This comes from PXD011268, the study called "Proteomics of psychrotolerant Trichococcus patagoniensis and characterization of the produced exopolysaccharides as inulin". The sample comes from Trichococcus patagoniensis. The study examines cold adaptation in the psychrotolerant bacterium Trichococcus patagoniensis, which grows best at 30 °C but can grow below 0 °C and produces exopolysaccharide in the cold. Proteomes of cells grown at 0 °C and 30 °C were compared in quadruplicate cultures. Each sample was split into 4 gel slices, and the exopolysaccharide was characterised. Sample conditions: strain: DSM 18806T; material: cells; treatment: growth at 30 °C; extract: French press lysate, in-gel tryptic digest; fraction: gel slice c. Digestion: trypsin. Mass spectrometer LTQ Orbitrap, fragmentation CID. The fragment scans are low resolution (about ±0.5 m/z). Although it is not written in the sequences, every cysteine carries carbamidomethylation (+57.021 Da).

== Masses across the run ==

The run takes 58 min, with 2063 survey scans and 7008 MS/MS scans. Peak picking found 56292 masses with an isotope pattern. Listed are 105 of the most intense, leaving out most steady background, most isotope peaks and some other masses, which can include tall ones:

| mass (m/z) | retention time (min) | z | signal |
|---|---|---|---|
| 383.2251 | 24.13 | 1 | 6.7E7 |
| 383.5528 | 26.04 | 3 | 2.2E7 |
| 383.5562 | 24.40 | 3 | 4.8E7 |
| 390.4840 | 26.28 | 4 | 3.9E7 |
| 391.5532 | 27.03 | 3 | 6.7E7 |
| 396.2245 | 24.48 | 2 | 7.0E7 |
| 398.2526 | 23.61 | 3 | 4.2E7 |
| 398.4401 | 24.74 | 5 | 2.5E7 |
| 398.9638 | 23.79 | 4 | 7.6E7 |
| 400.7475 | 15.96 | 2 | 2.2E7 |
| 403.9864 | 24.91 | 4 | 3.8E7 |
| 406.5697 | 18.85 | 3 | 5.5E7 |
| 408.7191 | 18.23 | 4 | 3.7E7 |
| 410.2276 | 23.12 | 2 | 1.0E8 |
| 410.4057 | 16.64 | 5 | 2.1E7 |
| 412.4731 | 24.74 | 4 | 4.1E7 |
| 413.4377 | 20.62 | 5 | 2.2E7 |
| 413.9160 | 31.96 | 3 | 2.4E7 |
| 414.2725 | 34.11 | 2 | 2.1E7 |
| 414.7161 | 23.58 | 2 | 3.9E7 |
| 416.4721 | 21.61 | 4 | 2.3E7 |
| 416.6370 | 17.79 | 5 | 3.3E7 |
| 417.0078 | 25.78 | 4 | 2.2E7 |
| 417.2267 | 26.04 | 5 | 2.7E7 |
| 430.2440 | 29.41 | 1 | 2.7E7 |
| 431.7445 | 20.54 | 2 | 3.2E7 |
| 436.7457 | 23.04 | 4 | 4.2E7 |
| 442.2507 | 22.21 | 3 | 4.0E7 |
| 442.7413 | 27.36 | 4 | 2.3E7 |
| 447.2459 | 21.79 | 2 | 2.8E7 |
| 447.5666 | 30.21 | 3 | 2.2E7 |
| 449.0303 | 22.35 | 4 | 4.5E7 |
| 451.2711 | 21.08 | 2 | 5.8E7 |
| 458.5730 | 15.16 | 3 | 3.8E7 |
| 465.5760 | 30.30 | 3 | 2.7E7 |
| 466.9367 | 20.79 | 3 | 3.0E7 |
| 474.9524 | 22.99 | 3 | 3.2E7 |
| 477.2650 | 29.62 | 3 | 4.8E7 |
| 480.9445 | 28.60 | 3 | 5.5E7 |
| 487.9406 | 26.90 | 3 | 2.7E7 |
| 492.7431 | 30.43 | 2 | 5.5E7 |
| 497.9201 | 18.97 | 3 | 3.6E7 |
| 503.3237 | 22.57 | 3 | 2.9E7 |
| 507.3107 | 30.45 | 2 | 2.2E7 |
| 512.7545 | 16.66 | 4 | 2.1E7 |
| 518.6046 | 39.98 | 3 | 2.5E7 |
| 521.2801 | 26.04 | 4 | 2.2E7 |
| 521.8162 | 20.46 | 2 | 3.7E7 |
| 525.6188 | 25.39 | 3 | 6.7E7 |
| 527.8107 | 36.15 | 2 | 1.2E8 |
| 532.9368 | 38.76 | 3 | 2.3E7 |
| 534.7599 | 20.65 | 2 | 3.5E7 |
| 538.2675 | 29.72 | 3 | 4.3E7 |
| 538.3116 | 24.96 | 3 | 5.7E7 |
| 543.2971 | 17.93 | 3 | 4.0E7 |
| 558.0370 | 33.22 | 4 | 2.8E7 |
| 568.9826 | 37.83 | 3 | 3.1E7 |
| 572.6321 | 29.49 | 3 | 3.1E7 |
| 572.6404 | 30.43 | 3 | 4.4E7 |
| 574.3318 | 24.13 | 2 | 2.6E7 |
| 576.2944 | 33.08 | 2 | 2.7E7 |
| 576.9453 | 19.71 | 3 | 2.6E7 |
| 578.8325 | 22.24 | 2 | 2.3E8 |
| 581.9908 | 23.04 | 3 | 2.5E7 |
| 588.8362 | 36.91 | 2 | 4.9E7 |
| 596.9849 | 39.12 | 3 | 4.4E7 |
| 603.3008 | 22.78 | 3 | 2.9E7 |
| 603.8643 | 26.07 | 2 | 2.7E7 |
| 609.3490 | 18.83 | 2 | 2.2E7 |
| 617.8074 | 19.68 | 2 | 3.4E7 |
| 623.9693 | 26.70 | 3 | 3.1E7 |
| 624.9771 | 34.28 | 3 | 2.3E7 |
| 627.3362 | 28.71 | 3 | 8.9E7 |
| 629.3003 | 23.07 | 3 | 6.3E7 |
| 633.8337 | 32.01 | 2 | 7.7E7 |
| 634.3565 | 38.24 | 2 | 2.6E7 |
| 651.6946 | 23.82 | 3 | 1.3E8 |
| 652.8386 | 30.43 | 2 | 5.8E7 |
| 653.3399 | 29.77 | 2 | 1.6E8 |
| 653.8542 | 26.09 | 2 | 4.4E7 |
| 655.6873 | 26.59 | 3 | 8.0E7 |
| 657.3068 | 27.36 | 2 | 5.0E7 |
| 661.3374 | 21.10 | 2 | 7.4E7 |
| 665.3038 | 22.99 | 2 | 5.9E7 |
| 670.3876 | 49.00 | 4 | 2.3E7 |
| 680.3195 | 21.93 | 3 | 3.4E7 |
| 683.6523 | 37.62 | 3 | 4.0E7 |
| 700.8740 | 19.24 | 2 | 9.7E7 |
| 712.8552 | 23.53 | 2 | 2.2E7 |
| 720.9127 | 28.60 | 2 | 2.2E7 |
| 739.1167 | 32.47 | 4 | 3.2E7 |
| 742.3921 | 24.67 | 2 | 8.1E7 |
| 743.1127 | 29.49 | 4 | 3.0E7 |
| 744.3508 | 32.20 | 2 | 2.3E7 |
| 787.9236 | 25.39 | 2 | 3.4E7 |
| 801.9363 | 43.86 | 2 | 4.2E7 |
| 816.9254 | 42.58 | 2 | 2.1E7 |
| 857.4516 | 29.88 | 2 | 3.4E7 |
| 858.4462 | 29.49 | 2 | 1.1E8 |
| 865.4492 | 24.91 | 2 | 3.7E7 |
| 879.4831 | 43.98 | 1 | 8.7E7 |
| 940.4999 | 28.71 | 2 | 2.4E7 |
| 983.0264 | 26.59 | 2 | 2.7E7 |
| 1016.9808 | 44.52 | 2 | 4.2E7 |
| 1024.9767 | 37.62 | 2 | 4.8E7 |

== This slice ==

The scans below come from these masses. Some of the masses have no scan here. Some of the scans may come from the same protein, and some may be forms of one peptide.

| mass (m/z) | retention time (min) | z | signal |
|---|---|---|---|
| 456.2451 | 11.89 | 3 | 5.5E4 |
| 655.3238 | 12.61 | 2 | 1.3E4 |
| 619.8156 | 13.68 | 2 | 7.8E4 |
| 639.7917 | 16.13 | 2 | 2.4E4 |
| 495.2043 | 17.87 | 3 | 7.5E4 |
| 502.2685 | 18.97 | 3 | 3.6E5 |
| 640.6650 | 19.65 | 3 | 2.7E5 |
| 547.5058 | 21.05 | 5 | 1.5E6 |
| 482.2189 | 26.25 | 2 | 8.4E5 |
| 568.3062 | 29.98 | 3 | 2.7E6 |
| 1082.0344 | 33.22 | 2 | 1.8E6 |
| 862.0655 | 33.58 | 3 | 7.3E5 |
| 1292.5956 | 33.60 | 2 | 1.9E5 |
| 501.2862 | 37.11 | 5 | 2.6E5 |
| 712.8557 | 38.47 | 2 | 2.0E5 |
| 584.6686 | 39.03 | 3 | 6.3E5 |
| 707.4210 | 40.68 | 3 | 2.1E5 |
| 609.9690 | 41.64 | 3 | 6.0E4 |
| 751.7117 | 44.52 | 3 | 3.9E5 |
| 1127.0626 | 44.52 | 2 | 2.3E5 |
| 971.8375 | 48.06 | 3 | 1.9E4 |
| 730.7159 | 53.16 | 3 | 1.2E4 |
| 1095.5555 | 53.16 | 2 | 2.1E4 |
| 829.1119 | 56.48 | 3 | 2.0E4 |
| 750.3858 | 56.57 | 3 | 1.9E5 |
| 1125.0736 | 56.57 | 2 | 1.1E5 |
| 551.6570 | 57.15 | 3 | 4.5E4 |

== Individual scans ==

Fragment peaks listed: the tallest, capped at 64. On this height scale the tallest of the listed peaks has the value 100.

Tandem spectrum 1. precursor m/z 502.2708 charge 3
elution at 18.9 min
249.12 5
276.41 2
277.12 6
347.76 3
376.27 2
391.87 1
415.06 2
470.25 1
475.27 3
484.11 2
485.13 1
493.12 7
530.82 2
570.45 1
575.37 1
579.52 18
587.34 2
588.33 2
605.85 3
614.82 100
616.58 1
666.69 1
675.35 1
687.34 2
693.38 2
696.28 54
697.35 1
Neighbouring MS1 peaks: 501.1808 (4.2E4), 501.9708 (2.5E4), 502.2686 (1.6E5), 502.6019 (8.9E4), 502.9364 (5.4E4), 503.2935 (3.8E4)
Fragment ions: 530.82 = y9^2+, 579.52 = y10^2+, 614.82 = y11^2+, 696.28 = y12^2+, 277.12 = b2, 605.85 = y11-H2O^2+, 249.12 = a2
Potential peptides:
#1 IYAPTEKEIQNAK - 99%
Source protein: Citrate lyase subunit beta (C8U37_103109, A0A2T5IPH3)

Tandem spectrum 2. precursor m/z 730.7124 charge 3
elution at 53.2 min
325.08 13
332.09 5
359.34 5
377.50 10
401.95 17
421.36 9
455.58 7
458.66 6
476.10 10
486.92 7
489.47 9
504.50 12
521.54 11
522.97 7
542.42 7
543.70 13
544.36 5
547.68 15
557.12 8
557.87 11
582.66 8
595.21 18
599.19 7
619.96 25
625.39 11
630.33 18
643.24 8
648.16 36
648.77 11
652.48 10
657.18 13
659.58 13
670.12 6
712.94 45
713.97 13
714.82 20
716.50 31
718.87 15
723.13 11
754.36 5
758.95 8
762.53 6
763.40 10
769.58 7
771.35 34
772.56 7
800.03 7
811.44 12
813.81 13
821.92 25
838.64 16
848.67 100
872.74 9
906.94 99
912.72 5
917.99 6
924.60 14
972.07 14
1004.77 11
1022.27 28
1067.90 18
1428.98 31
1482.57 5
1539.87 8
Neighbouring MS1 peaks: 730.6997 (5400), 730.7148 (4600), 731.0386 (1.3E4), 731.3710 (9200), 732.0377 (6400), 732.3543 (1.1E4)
Fragment ions: 476.10 = y4, 648.16 = y6, 716.50 = y13^2+, 332.09 = b3, 359.34 = y3-H2O, 630.33 = y6-H2O, 543.70 = b10^2+ or y10-H2O^2+
Potential peptides:
#1 TETAQDIIDVDEVITAVETK - 90%
Source protein: Citrate lyase subunit beta (C8U37_103109, A0A2T5IPH3)

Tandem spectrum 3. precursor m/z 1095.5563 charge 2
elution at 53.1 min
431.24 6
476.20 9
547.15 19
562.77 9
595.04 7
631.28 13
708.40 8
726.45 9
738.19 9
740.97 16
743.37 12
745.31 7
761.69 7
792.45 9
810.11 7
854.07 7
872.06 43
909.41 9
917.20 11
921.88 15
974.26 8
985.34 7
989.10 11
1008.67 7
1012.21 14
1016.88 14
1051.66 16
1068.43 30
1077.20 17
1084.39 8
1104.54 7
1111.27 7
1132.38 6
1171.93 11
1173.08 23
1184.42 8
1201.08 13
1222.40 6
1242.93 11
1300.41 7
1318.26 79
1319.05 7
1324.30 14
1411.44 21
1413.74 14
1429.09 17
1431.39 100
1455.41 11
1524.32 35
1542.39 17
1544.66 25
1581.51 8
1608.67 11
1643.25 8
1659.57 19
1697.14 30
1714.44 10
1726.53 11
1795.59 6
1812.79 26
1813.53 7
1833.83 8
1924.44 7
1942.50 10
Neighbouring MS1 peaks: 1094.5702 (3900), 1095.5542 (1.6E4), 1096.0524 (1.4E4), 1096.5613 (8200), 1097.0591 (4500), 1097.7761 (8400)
Fragment ions: 476.20 = y4, 547.15 = y5, 989.10 = y9, 1318.26 = y12, 1431.39 = y13, 1544.66 = y14, 1659.57 = y15, 872.06 = b8, 1201.08 = b11, 1542.39 = b14, 1714.44 = b16, 1813.53 = b17, 1942.50 = b18, 1300.41 = y12-H2O, 740.97 = b7-H2O, 854.07 = b8-H2O, 1411.44 = b13-H2O, 1524.32 = b14-H2O, 1795.59 = b17-H2O
Potential peptides:
#1 TETAQDIIDVDEVITAVETK - 99%
Source protein: Citrate lyase subunit beta (C8U37_103109, A0A2T5IPH3)

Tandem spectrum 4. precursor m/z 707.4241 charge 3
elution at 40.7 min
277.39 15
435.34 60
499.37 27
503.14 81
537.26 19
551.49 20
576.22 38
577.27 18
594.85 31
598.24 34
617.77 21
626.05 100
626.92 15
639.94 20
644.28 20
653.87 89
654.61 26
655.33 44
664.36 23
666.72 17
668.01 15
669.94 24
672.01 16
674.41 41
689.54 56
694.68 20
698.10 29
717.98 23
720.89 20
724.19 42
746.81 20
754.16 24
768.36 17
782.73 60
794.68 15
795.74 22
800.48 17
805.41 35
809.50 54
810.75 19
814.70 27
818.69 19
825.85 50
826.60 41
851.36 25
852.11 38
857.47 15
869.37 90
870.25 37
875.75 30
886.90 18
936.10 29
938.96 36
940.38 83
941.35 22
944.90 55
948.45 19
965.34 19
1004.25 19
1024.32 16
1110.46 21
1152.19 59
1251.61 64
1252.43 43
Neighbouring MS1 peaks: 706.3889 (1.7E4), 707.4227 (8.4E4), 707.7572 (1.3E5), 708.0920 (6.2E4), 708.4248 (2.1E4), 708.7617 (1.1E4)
Fragment ions: 503.14 = y5, 869.37 = y9, 435.34 = y9^2+, 653.87 = y13^2+, 689.54 = y14^2+, 717.98 = y15^2+, 768.36 = y16^2+, 825.85 = y17^2+, 875.75 = y18^2+, 1024.32 = b11, 1251.61 = b13, 626.05 = b13^2+, 724.19 = b15^2+, 809.50 = b17^2+, 944.90 = b20^2+, 851.36 = y9-H2O, 800.48 = b17-H2O^2+, 936.10 = b20-H2O^2+, 870.25 = y9 13C, 1252.43 = b13 13C
Potential peptides:
#1 GLTVVDTGAPIKVPVGLGTLGR - 99%
Source protein: ATP synthase subunit beta (atpD, A0A2T5IN88)

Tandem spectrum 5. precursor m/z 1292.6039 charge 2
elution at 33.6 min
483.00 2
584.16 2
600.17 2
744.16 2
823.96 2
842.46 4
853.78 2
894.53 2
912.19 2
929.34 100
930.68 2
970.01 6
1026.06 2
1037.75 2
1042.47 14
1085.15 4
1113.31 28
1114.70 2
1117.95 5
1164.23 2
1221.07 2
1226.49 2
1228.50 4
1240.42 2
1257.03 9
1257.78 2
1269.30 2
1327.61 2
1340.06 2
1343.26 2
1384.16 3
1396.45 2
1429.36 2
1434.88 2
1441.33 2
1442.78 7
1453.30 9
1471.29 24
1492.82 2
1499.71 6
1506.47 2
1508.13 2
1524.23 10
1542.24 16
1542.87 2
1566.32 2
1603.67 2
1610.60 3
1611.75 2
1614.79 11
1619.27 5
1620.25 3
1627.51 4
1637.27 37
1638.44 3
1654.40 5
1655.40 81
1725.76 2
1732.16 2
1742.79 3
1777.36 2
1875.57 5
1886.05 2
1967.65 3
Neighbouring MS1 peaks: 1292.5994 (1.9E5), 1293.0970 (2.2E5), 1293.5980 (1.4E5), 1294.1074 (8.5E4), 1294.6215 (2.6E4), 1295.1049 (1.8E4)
Fragment ions: 929.34 = y9, 1042.47 = y10, 1113.31 = y11, 1327.61 = y13, 1499.71 = y15, 1614.79 = y16, 1742.79 = y17, 1117.95 = y21^2+, 970.01 = b8, 1085.15 = b9, 1257.03 = b11, 1471.29 = b13, 1542.24 = b14, 1655.40 = b15, 1967.65 = y19-NH3, 1453.30 = b13-H2O, 1524.23 = b14-H2O, 1637.27 = b15-H2O, 1627.51 = a15
Potential peptides:
#1 YADYSEIQDGDTIAIPNDVTNGGR - 90%
Source protein: Lipoprotein (C8U37_11718, A0A2T5IF33)

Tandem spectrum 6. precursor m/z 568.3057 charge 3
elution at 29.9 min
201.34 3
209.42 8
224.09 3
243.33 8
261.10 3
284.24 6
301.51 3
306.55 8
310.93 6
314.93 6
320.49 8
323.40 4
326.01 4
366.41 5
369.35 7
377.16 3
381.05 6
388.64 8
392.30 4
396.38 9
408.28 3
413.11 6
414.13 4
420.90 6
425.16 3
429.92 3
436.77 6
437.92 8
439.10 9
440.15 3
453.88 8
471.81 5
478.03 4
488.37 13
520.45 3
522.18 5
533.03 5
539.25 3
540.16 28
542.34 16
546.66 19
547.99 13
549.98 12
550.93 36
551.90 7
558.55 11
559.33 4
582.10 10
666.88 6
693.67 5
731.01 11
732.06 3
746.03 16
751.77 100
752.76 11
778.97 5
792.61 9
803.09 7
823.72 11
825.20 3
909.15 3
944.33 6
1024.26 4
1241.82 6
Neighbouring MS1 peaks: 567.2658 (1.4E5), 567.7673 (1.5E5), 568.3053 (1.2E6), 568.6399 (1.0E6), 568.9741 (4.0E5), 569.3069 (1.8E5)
Fragment ions: -
Potential peptides: no confident match

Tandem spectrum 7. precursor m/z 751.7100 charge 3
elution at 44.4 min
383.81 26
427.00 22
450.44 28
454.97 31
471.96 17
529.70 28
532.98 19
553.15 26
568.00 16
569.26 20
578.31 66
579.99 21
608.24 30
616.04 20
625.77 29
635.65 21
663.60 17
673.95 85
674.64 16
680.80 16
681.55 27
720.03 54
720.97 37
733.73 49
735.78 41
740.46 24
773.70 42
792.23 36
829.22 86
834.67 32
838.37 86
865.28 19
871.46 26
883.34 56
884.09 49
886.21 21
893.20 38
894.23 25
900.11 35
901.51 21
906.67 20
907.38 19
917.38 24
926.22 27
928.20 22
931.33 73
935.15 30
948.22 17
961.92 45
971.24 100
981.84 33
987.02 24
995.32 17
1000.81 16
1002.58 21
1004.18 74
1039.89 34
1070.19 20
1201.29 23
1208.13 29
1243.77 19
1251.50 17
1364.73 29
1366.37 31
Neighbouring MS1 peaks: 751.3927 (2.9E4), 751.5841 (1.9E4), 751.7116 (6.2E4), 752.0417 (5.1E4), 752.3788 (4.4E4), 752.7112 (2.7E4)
Fragment ions: 578.31 = y5, 735.78 = y13^2+, 900.11 = y16^2+, 971.24 = y18^2+, 454.97 = b6, 883.34 = b10, 674.64 = b14^2+, 838.37 = b17^2+, 931.33 = b19^2+, 1004.18 = b20^2+, 1039.89 = b21^2+, 865.28 = b10-H2O
Potential peptides:
#1 AAGIAAIDTVYSDVDNVQGFAR - 90%
Source protein: Citrate lyase subunit beta (C8U37_103109, A0A2T5IPH3)

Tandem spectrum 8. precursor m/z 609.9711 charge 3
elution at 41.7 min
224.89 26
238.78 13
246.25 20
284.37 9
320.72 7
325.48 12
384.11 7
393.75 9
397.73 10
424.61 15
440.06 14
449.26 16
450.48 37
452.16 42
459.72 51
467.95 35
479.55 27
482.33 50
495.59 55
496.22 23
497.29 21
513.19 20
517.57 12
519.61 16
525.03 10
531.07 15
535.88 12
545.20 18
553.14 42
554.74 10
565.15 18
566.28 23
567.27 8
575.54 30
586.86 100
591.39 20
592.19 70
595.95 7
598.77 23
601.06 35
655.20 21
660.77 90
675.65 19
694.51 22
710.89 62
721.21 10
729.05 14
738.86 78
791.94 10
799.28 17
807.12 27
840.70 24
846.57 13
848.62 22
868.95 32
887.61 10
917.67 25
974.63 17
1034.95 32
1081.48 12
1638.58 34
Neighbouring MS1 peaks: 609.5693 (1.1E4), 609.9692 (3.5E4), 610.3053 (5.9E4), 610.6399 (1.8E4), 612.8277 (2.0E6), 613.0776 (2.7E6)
Fragment ions: 495.59 = y4, 592.19 = y5, 325.48 = y8^3+, 531.07 = y9^2+, 660.77 = y11^2+, 791.94 = y13^2+, 246.25 = b2, 655.20 = b5, 545.20 = b9^2+, 467.95 = b8-H2O^2+
Potential peptides:
#1 MNYVFISPHFPSNFK - 95%
Source protein: ATP-grasp domain-containing protein (C8U37_10443, A0A2T5INJ6)

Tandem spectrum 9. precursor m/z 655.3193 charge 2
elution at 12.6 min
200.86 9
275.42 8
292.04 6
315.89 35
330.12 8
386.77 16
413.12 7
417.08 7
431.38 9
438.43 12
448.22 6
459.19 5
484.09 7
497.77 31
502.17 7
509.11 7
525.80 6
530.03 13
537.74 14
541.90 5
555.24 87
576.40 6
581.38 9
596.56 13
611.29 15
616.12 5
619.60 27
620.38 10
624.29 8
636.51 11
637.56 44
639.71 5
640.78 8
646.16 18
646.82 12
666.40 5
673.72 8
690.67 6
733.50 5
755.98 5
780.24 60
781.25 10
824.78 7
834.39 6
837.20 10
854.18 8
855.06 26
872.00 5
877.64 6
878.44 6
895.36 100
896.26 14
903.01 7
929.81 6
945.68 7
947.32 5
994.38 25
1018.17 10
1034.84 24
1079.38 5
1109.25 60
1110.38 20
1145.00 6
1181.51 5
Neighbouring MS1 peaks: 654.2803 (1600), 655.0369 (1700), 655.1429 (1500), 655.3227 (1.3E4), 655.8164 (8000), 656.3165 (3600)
Fragment ions: 666.40 = y5, 780.24 = y6, 895.36 = y7, 448.22 = y7^2+, 994.38 = y8, 497.77 = y8^2+, 1109.25 = y9, 555.24 = y9^2+, 619.60 = y10^2+, 200.86 = b2, 315.89 = b3, 530.03 = b5, 755.98 = b7-NH3, 854.18 = b8-H2O, 855.06 = b8-NH3, 1018.17 = b9-NH3, 502.17 = a5, 616.12 = a6, 646.16 = precursor-H2O^2+, 781.25 = y6 13C, 896.26 = y7 13C, 1110.38 = y9 13C
Potential peptides:
#1 AEDVDNEVYKK - 99%
Source protein: Lipoprotein (C8U37_11718, A0A2T5IF33)

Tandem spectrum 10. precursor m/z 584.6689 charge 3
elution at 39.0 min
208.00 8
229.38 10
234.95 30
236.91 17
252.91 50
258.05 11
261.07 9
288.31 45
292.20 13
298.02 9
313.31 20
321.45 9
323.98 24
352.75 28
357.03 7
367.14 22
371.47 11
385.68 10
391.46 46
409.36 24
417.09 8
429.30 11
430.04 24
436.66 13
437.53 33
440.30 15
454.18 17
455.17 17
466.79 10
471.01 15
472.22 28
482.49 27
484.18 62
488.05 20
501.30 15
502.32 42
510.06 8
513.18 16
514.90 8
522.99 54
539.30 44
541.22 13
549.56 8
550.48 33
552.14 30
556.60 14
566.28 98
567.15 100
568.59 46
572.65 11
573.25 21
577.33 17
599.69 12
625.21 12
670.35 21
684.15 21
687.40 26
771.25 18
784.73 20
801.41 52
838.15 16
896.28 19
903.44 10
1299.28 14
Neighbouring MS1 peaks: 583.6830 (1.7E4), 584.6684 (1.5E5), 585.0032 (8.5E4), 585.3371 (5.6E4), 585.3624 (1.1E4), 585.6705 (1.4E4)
Fragment ions: -
Potential peptides: no peptide assigned

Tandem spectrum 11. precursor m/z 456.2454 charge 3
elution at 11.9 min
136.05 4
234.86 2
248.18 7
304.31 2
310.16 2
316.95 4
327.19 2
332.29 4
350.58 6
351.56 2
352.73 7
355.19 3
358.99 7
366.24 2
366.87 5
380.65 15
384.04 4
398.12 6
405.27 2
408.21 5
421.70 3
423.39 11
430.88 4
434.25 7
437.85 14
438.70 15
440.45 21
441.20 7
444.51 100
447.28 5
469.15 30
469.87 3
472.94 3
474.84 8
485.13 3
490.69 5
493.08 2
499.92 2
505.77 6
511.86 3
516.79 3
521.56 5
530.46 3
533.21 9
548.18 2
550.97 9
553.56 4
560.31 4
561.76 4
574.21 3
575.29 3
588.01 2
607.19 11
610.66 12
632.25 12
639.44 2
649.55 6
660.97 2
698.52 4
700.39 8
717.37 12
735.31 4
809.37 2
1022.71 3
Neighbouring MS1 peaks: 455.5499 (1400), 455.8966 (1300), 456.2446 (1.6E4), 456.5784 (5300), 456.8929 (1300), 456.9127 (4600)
Fragment ions: 248.18 = y2, 607.19 = y5, 735.31 = y6, 485.13 = y8^2+, 327.19 = b3, 398.12 = b4, 469.15 = b5, 632.25 = b6, 380.65 = b7^2+, 560.31 = b10^2+, 610.66 = b11^2+ or y11-H2O^2+, 136.05 = imm(Y)
Potential peptides:
#1 KVVAAYQTEETK - 99%
Source protein: Lipoprotein (C8U37_11718, A0A2T5IF33)

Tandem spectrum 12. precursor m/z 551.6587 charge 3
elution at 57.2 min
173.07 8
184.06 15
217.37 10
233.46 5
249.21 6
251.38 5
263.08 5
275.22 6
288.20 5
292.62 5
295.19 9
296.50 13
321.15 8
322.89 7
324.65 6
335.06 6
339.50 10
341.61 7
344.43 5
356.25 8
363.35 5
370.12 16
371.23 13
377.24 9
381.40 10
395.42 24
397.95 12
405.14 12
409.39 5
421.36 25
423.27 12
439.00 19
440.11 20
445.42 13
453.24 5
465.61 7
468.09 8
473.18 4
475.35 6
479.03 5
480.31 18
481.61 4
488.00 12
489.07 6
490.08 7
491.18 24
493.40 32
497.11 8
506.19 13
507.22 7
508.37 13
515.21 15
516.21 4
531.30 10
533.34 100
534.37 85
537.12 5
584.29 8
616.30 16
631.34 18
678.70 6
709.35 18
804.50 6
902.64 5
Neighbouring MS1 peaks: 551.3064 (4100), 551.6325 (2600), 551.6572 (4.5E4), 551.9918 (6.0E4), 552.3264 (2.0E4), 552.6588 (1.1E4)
Fragment ions: 506.19 = y4, 480.31 = b10^2+, 288.20 = y2-H2O, 493.40 = y9-H2O^2+
Potential peptides:
#1 ALAPALLLVPGMSLMR - 60%
Source protein: O-antigen/teichoic acid export membrane protein (C8U37_109143, A0A2T5IKN8), if the peptide is right

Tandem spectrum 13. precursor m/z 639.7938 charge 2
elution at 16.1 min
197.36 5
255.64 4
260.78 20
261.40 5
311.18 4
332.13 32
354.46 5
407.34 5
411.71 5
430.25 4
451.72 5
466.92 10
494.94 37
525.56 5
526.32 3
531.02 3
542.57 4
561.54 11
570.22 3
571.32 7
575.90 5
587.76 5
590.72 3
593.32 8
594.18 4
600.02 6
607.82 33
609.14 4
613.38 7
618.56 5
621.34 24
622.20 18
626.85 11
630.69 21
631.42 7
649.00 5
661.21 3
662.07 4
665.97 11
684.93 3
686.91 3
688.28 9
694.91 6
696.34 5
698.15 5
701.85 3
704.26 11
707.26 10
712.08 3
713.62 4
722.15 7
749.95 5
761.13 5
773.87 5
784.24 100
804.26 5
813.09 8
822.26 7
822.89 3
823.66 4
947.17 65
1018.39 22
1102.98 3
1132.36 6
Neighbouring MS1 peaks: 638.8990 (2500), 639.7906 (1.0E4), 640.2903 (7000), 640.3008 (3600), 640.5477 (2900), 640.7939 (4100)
Fragment ions: 784.24 = y7, 947.17 = y8, 1018.39 = y9, 260.78 = b2, 332.13 = b3, 494.94 = b4, 1132.36 = b10, 688.28 = b6-H2O, 466.92 = a4, 630.69 = precursor-H2O^2+
Potential peptides:
#1 M(+15.99)LAYPNSTTHQ - 98%
Source protein: Adenylate cyclase (C8U37_10177, A0A2T5IQZ0)

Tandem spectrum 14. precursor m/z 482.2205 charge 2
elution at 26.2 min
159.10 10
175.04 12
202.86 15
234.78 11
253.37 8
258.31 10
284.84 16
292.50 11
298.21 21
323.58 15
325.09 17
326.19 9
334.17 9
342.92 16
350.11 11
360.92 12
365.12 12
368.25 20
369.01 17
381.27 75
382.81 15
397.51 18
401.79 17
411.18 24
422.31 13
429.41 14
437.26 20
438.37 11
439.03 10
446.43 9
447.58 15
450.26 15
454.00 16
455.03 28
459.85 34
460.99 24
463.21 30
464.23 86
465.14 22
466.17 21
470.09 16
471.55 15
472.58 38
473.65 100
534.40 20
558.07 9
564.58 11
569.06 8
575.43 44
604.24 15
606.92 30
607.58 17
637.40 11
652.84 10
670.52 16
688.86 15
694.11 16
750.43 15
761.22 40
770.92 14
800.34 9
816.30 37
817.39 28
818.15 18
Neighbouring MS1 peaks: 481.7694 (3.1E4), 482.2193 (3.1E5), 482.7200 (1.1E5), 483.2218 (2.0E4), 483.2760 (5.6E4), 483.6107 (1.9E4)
Fragment ions: 575.43 = y4, 761.22 = y5, 381.27 = y5^2+, 202.86 = b2, 800.34 = b6-NH3, 175.04 = a2, 473.65 = precursor-H2O^2+, 159.10 = imm(W)
Potential peptides:
#1 DSWNWQK - 70%
Source protein: UDP-glucose 4-epimerase (C8U37_102143, A0A2T5IQG9), if the peptide is right

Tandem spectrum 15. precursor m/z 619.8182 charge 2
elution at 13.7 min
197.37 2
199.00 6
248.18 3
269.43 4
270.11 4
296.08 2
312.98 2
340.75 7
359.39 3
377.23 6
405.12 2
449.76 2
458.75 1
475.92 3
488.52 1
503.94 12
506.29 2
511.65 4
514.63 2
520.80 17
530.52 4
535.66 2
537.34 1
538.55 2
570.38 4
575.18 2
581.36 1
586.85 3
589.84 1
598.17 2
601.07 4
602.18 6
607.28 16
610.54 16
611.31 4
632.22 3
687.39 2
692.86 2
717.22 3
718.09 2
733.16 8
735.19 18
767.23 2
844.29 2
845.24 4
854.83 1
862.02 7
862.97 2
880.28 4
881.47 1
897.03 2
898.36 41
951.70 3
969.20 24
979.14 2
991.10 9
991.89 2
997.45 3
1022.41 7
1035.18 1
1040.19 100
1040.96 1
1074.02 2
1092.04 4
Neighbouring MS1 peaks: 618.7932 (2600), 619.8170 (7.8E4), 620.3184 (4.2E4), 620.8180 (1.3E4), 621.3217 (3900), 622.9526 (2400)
Compared with scan 11, this peptide measures about 128.09 Da lighter. Recurring here: that scan's y5 and y6. Shifted by that mass: scan 11's b3 to 199.00 (b2 here), b4 to 270.11 (b3 here), b6 to 503.94 (b5 here).
Fragment ions: 607.28 = y5, 735.19 = y6, 898.36 = y7, 969.20 = y8, 1040.19 = y9, 520.80 = y9^2+, 199.00 = b2, 270.11 = b3, 503.94 = b5, 632.22 = b6, 733.16 = b7, 862.02 = b8, 991.10 = b9, 717.22 = y6-H2O, 880.28 = y7-H2O, 1022.41 = y9-H2O, 844.29 = b8-H2O, 845.24 = b8-NH3, 312.98 = a4, 610.54 = precursor-H2O^2+, 862.97 = b8 13C, 881.47 = y7-H2O 13C
Potential peptides:
#1 VVAAYQTEETK - 99%
Source protein: Lipoprotein (C8U37_11718, A0A2T5IF33)

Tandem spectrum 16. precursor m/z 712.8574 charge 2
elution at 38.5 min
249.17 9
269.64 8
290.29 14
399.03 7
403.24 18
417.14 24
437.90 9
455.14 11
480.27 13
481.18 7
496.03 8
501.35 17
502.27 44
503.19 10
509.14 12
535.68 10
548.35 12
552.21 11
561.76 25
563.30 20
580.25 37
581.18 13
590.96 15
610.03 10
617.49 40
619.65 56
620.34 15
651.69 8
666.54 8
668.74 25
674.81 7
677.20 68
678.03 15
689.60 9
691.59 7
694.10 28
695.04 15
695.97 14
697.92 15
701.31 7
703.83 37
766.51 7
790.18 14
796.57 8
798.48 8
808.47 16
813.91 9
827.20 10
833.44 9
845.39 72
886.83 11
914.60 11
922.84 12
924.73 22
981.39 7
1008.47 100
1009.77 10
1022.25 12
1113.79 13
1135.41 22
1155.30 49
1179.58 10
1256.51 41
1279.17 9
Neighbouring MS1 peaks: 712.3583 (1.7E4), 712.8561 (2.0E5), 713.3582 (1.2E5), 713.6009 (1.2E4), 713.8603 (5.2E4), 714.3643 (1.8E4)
Fragment ions: 403.24 = y3, 502.27 = y4, 617.49 = y5, 845.39 = y7, 1008.47 = y8, 1256.51 = y10, 677.20 = y11^2+, 417.14 = b4, 580.25 = b5, 808.47 = b7, 1135.41 = b10, 399.03 = b4-H2O, 552.21 = a5, 703.83 = precursor-H2O^2+, 503.19 = y4 13C, 581.18 = b5 13C
Potential peptides:
#1 APTFYEVDVLDR - 99%
Source protein: UDP-glucose 4-epimerase (C8U37_102143, A0A2T5IQG9)

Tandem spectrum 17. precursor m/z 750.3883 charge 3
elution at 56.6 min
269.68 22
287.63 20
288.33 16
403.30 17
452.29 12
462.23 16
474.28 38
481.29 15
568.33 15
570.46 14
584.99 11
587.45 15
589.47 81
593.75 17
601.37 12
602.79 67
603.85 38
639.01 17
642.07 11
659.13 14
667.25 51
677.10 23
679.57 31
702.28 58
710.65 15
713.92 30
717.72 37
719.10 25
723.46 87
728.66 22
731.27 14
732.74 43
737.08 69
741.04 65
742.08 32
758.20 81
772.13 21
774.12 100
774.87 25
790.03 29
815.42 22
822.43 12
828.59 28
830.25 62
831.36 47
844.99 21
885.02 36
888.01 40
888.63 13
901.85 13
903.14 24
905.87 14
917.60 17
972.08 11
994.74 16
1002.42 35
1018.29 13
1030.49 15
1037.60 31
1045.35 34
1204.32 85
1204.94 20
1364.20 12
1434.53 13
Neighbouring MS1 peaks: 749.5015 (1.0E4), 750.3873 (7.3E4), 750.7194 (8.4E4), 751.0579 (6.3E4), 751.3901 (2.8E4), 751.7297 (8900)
Fragment ions: 403.30 = y3, 474.28 = y4, 589.47 = y5, 702.28 = y6, 815.42 = y7, 1204.32 = y10, 602.79 = y10^2+, 667.25 = y11^2+, 710.65 = y12^2+, 758.20 = b8, 1045.35 = b11, 1434.53 = b14, 717.72 = b14^2+, 774.12 = b15^2+, 888.63 = b17^2+, 593.75 = y10-H2O^2+
Potential peptides:
#1 AGVNVFGIASEPYELLDADLR - 99%
Source protein: ATP-grasp domain-containing protein (C8U37_10443, A0A2T5INJ6)

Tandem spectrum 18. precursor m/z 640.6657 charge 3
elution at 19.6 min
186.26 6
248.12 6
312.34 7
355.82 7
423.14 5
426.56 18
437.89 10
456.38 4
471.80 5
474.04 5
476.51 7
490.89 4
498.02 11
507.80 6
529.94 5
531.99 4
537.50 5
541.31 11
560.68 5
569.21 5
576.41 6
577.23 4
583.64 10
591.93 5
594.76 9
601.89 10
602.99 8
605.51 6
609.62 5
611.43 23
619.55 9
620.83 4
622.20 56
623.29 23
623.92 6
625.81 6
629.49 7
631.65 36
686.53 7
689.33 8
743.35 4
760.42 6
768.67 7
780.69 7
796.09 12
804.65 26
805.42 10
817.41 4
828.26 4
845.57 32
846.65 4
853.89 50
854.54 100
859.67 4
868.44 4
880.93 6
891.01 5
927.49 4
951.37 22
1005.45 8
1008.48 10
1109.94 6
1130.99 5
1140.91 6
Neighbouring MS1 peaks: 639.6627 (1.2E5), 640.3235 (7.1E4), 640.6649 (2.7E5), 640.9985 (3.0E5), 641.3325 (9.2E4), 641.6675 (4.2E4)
Fragment ions: 537.50 = y4, 498.02 = y8^2+, 804.65 = y14^2+, 853.89 = y15^2+, 611.43 = b6, 1008.48 = b10-NH3
Potential peptides:
#1 NVVAARAEDVDNEVYKK - 99%
Source protein: Lipoprotein (C8U37_11718, A0A2T5IF33)

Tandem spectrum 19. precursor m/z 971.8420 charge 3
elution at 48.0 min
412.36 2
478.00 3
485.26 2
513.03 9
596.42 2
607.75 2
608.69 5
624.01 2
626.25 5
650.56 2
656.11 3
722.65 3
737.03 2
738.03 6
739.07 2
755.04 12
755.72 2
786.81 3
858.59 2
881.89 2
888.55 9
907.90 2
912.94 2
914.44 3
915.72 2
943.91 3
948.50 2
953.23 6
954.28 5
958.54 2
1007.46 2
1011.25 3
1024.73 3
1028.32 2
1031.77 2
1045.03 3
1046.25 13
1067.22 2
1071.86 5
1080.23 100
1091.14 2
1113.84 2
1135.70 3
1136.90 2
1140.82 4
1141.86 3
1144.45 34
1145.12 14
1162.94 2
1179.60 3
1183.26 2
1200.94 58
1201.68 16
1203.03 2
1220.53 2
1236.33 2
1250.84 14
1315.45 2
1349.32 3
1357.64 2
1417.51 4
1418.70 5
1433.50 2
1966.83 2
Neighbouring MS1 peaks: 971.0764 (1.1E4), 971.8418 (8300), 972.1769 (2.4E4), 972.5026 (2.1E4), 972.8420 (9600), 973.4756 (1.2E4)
Fragment ions: 1433.50 = y14, 1031.77 = y20^2+, 1080.23 = y21^2+, 1144.45 = y22^2+, 1200.94 = y23^2+, 1250.84 = y24^2+, 513.03 = b5, 626.25 = b6, 755.04 = b7, 1067.22 = b10, 1220.53 = b24^2+, 888.55 = y9 or b17-H2O^2+
Potential peptides:
#1 GLNEVLEPSQTAQIALETMAGKGTEIGR - 90%
Source protein: Probable endonuclease 4 (nfo, A0A2T5IKC3)

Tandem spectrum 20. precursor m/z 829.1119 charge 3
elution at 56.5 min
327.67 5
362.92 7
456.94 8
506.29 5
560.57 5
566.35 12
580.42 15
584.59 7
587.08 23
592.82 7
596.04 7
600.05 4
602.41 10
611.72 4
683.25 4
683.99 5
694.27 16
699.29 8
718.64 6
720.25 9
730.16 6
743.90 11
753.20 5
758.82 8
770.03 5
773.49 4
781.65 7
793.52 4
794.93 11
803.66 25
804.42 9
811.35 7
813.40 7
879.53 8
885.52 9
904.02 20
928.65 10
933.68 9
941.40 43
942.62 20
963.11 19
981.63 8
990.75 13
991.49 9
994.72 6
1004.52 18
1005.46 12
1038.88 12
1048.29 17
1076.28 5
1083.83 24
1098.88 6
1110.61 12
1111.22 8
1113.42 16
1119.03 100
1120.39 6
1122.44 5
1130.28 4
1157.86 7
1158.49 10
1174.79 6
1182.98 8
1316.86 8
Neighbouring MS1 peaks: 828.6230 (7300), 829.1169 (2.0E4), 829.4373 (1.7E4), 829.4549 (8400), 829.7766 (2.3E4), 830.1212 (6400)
Fragment ions: 602.41 = y6, 879.53 = y8, 718.64 = y13^2+, 566.35 = y15^3+, 941.40 = y17^2+, 991.49 = y18^2+, 1048.29 = y19^2+, 1083.83 = y20^2+, 1119.03 = y21^2+, 885.52 = b9-H2O, 794.93 = b15-H2O^2+, 933.68 = b17-H2O^2+
Potential peptides:
#1 FTAANVVSLFTVKDLNYLAEGGR - 90%
Source protein: DegV family protein with EDD domain (C8U37_1107, A0A2T5IJW6)

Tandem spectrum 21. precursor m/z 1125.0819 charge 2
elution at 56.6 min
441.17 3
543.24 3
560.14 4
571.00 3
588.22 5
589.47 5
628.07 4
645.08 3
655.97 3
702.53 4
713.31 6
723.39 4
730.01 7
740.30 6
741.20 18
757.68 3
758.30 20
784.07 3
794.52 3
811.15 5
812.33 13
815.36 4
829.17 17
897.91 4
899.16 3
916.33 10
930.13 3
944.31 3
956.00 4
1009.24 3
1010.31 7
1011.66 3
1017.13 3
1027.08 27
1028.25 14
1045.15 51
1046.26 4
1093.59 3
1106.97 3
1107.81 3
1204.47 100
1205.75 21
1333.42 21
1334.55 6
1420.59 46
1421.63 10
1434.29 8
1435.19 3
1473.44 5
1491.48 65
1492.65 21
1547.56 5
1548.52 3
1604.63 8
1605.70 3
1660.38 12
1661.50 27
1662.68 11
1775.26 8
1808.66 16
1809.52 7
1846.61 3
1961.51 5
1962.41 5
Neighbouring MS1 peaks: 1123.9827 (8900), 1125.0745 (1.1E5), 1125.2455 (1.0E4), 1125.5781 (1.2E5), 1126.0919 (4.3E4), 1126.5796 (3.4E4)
Same neutral mass as scan 17, at another charge and at about the same time. The peaks in common include that scan's b8, b11, b14, y7 and y10.
Fragment ions: 815.36 = y7, 944.31 = y8, 1204.47 = y10, 1333.42 = y11, 1420.59 = y12, 1491.48 = y13, 1604.63 = y14, 1661.50 = y15, 1808.66 = y16, 441.17 = b5, 588.22 = b6, 645.08 = b7, 758.30 = b8, 829.17 = b9, 916.33 = b10, 1045.15 = b11, 1434.29 = b14, 1547.56 = b15, 1660.38 = b16, 1846.61 = b18, 1473.44 = y13-H2O, 628.07 = b7-NH3, 740.30 = b8-H2O, 741.20 = b8-NH3, 811.15 = b9-H2O, 812.33 = b9-NH3, 1027.08 = b11-H2O, 560.14 = a6, 1046.26 = b11 13C, 1334.55 = y11 13C, 1421.63 = y12 13C, 1435.19 = b14 13C, 1492.65 = y13 13C, 1548.52 = b15 13C, 1605.70 = y14 13C, 1662.68 = y15 13C, 1809.52 = y16 13C
Potential peptides:
#1 AGVNVFGIASEPYELLDADLR - 99%
Source protein: ATP-grasp domain-containing protein (C8U37_10443, A0A2T5INJ6)

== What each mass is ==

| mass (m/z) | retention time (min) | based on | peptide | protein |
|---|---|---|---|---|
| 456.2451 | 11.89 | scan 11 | KVVAAYQTEETK | Lipoprotein (A0A2T5IF33) |
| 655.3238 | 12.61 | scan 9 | AEDVDNEVYKK | Lipoprotein (A0A2T5IF33) |
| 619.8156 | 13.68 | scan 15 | VVAAYQTEETK | Lipoprotein (A0A2T5IF33) |
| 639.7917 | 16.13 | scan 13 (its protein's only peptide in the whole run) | M(+15.99)LAYPNSTTHQ | Adenylate cyclase (A0A2T5IQZ0) (rests on one peptide) |
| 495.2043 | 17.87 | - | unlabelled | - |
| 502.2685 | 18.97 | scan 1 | IYAPTEKEIQNAK | Citrate lyase subunit beta (A0A2T5IPH3) |
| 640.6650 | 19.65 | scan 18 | NVVAARAEDVDNEVYKK | Lipoprotein (A0A2T5IF33) |
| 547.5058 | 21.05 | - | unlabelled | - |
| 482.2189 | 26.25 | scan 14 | DSWNWQK (uncertain) | UDP-glucose 4-epimerase (A0A2T5IQG9), if the peptide is right |
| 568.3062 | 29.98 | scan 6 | unlabelled | - |
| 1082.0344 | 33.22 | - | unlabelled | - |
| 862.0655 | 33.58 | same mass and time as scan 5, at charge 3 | YADYSEIQDGDTIAIPNDVTNGGR | Lipoprotein (A0A2T5IF33) |
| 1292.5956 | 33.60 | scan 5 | YADYSEIQDGDTIAIPNDVTNGGR | Lipoprotein (A0A2T5IF33) |
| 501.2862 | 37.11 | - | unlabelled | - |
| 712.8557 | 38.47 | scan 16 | APTFYEVDVLDR | UDP-glucose 4-epimerase (A0A2T5IQG9) |
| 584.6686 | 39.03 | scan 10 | unlabelled | - |
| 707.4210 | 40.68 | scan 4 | GLTVVDTGAPIKVPVGLGTLGR | atpD |
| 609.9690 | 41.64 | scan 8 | MNYVFISPHFPSNFK | ATP-grasp domain-containing protein (A0A2T5INJ6) |
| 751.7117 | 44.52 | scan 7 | AAGIAAIDTVYSDVDNVQGFAR | Citrate lyase subunit beta (A0A2T5IPH3) |
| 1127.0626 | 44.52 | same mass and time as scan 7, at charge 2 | AAGIAAIDTVYSDVDNVQGFAR | Citrate lyase subunit beta (A0A2T5IPH3) |
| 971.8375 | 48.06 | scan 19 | GLNEVLEPSQTAQIALETMAGKGTEIGR | nfo |
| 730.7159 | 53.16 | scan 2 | TETAQDIIDVDEVITAVETK | Citrate lyase subunit beta (A0A2T5IPH3) |
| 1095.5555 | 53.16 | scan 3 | TETAQDIIDVDEVITAVETK | Citrate lyase subunit beta (A0A2T5IPH3) |
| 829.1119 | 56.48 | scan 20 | FTAANVVSLFTVKDLNYLAEGGR | DegV family protein with EDD domain (A0A2T5IJW6) |
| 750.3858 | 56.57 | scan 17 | AGVNVFGIASEPYELLDADLR | ATP-grasp domain-containing protein (A0A2T5INJ6) |
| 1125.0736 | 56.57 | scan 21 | AGVNVFGIASEPYELLDADLR | ATP-grasp domain-containing protein (A0A2T5INJ6) |
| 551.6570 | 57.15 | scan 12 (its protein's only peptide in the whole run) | ALAPALLLVPGMSLMR (uncertain) | O-antigen/teichoic acid export membrane protein (A0A2T5IKN8), if the peptide is right (rests on one peptide) |

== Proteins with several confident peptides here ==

- Scans 1, 2, 3 and 7: 3 peptides of Citrate lyase subunit beta (C8U37_103109, A0A2T5IPH3). These scans cover residues 95-114, 185-206 and 233-245 of its 296 residues.
- Scans 5, 9, 11, 15 and 18: 5 peptides of Lipoprotein (C8U37_11718, A0A2T5IF33). These scans cover residues 133-156 and 244-271 of its 287 residues.
- Scans 8, 17 and 21: 2 peptides of ATP-grasp domain-containing protein (C8U37_10443, A0A2T5INJ6). These scans cover residues 1-15 and 24-44 of its 387 residues.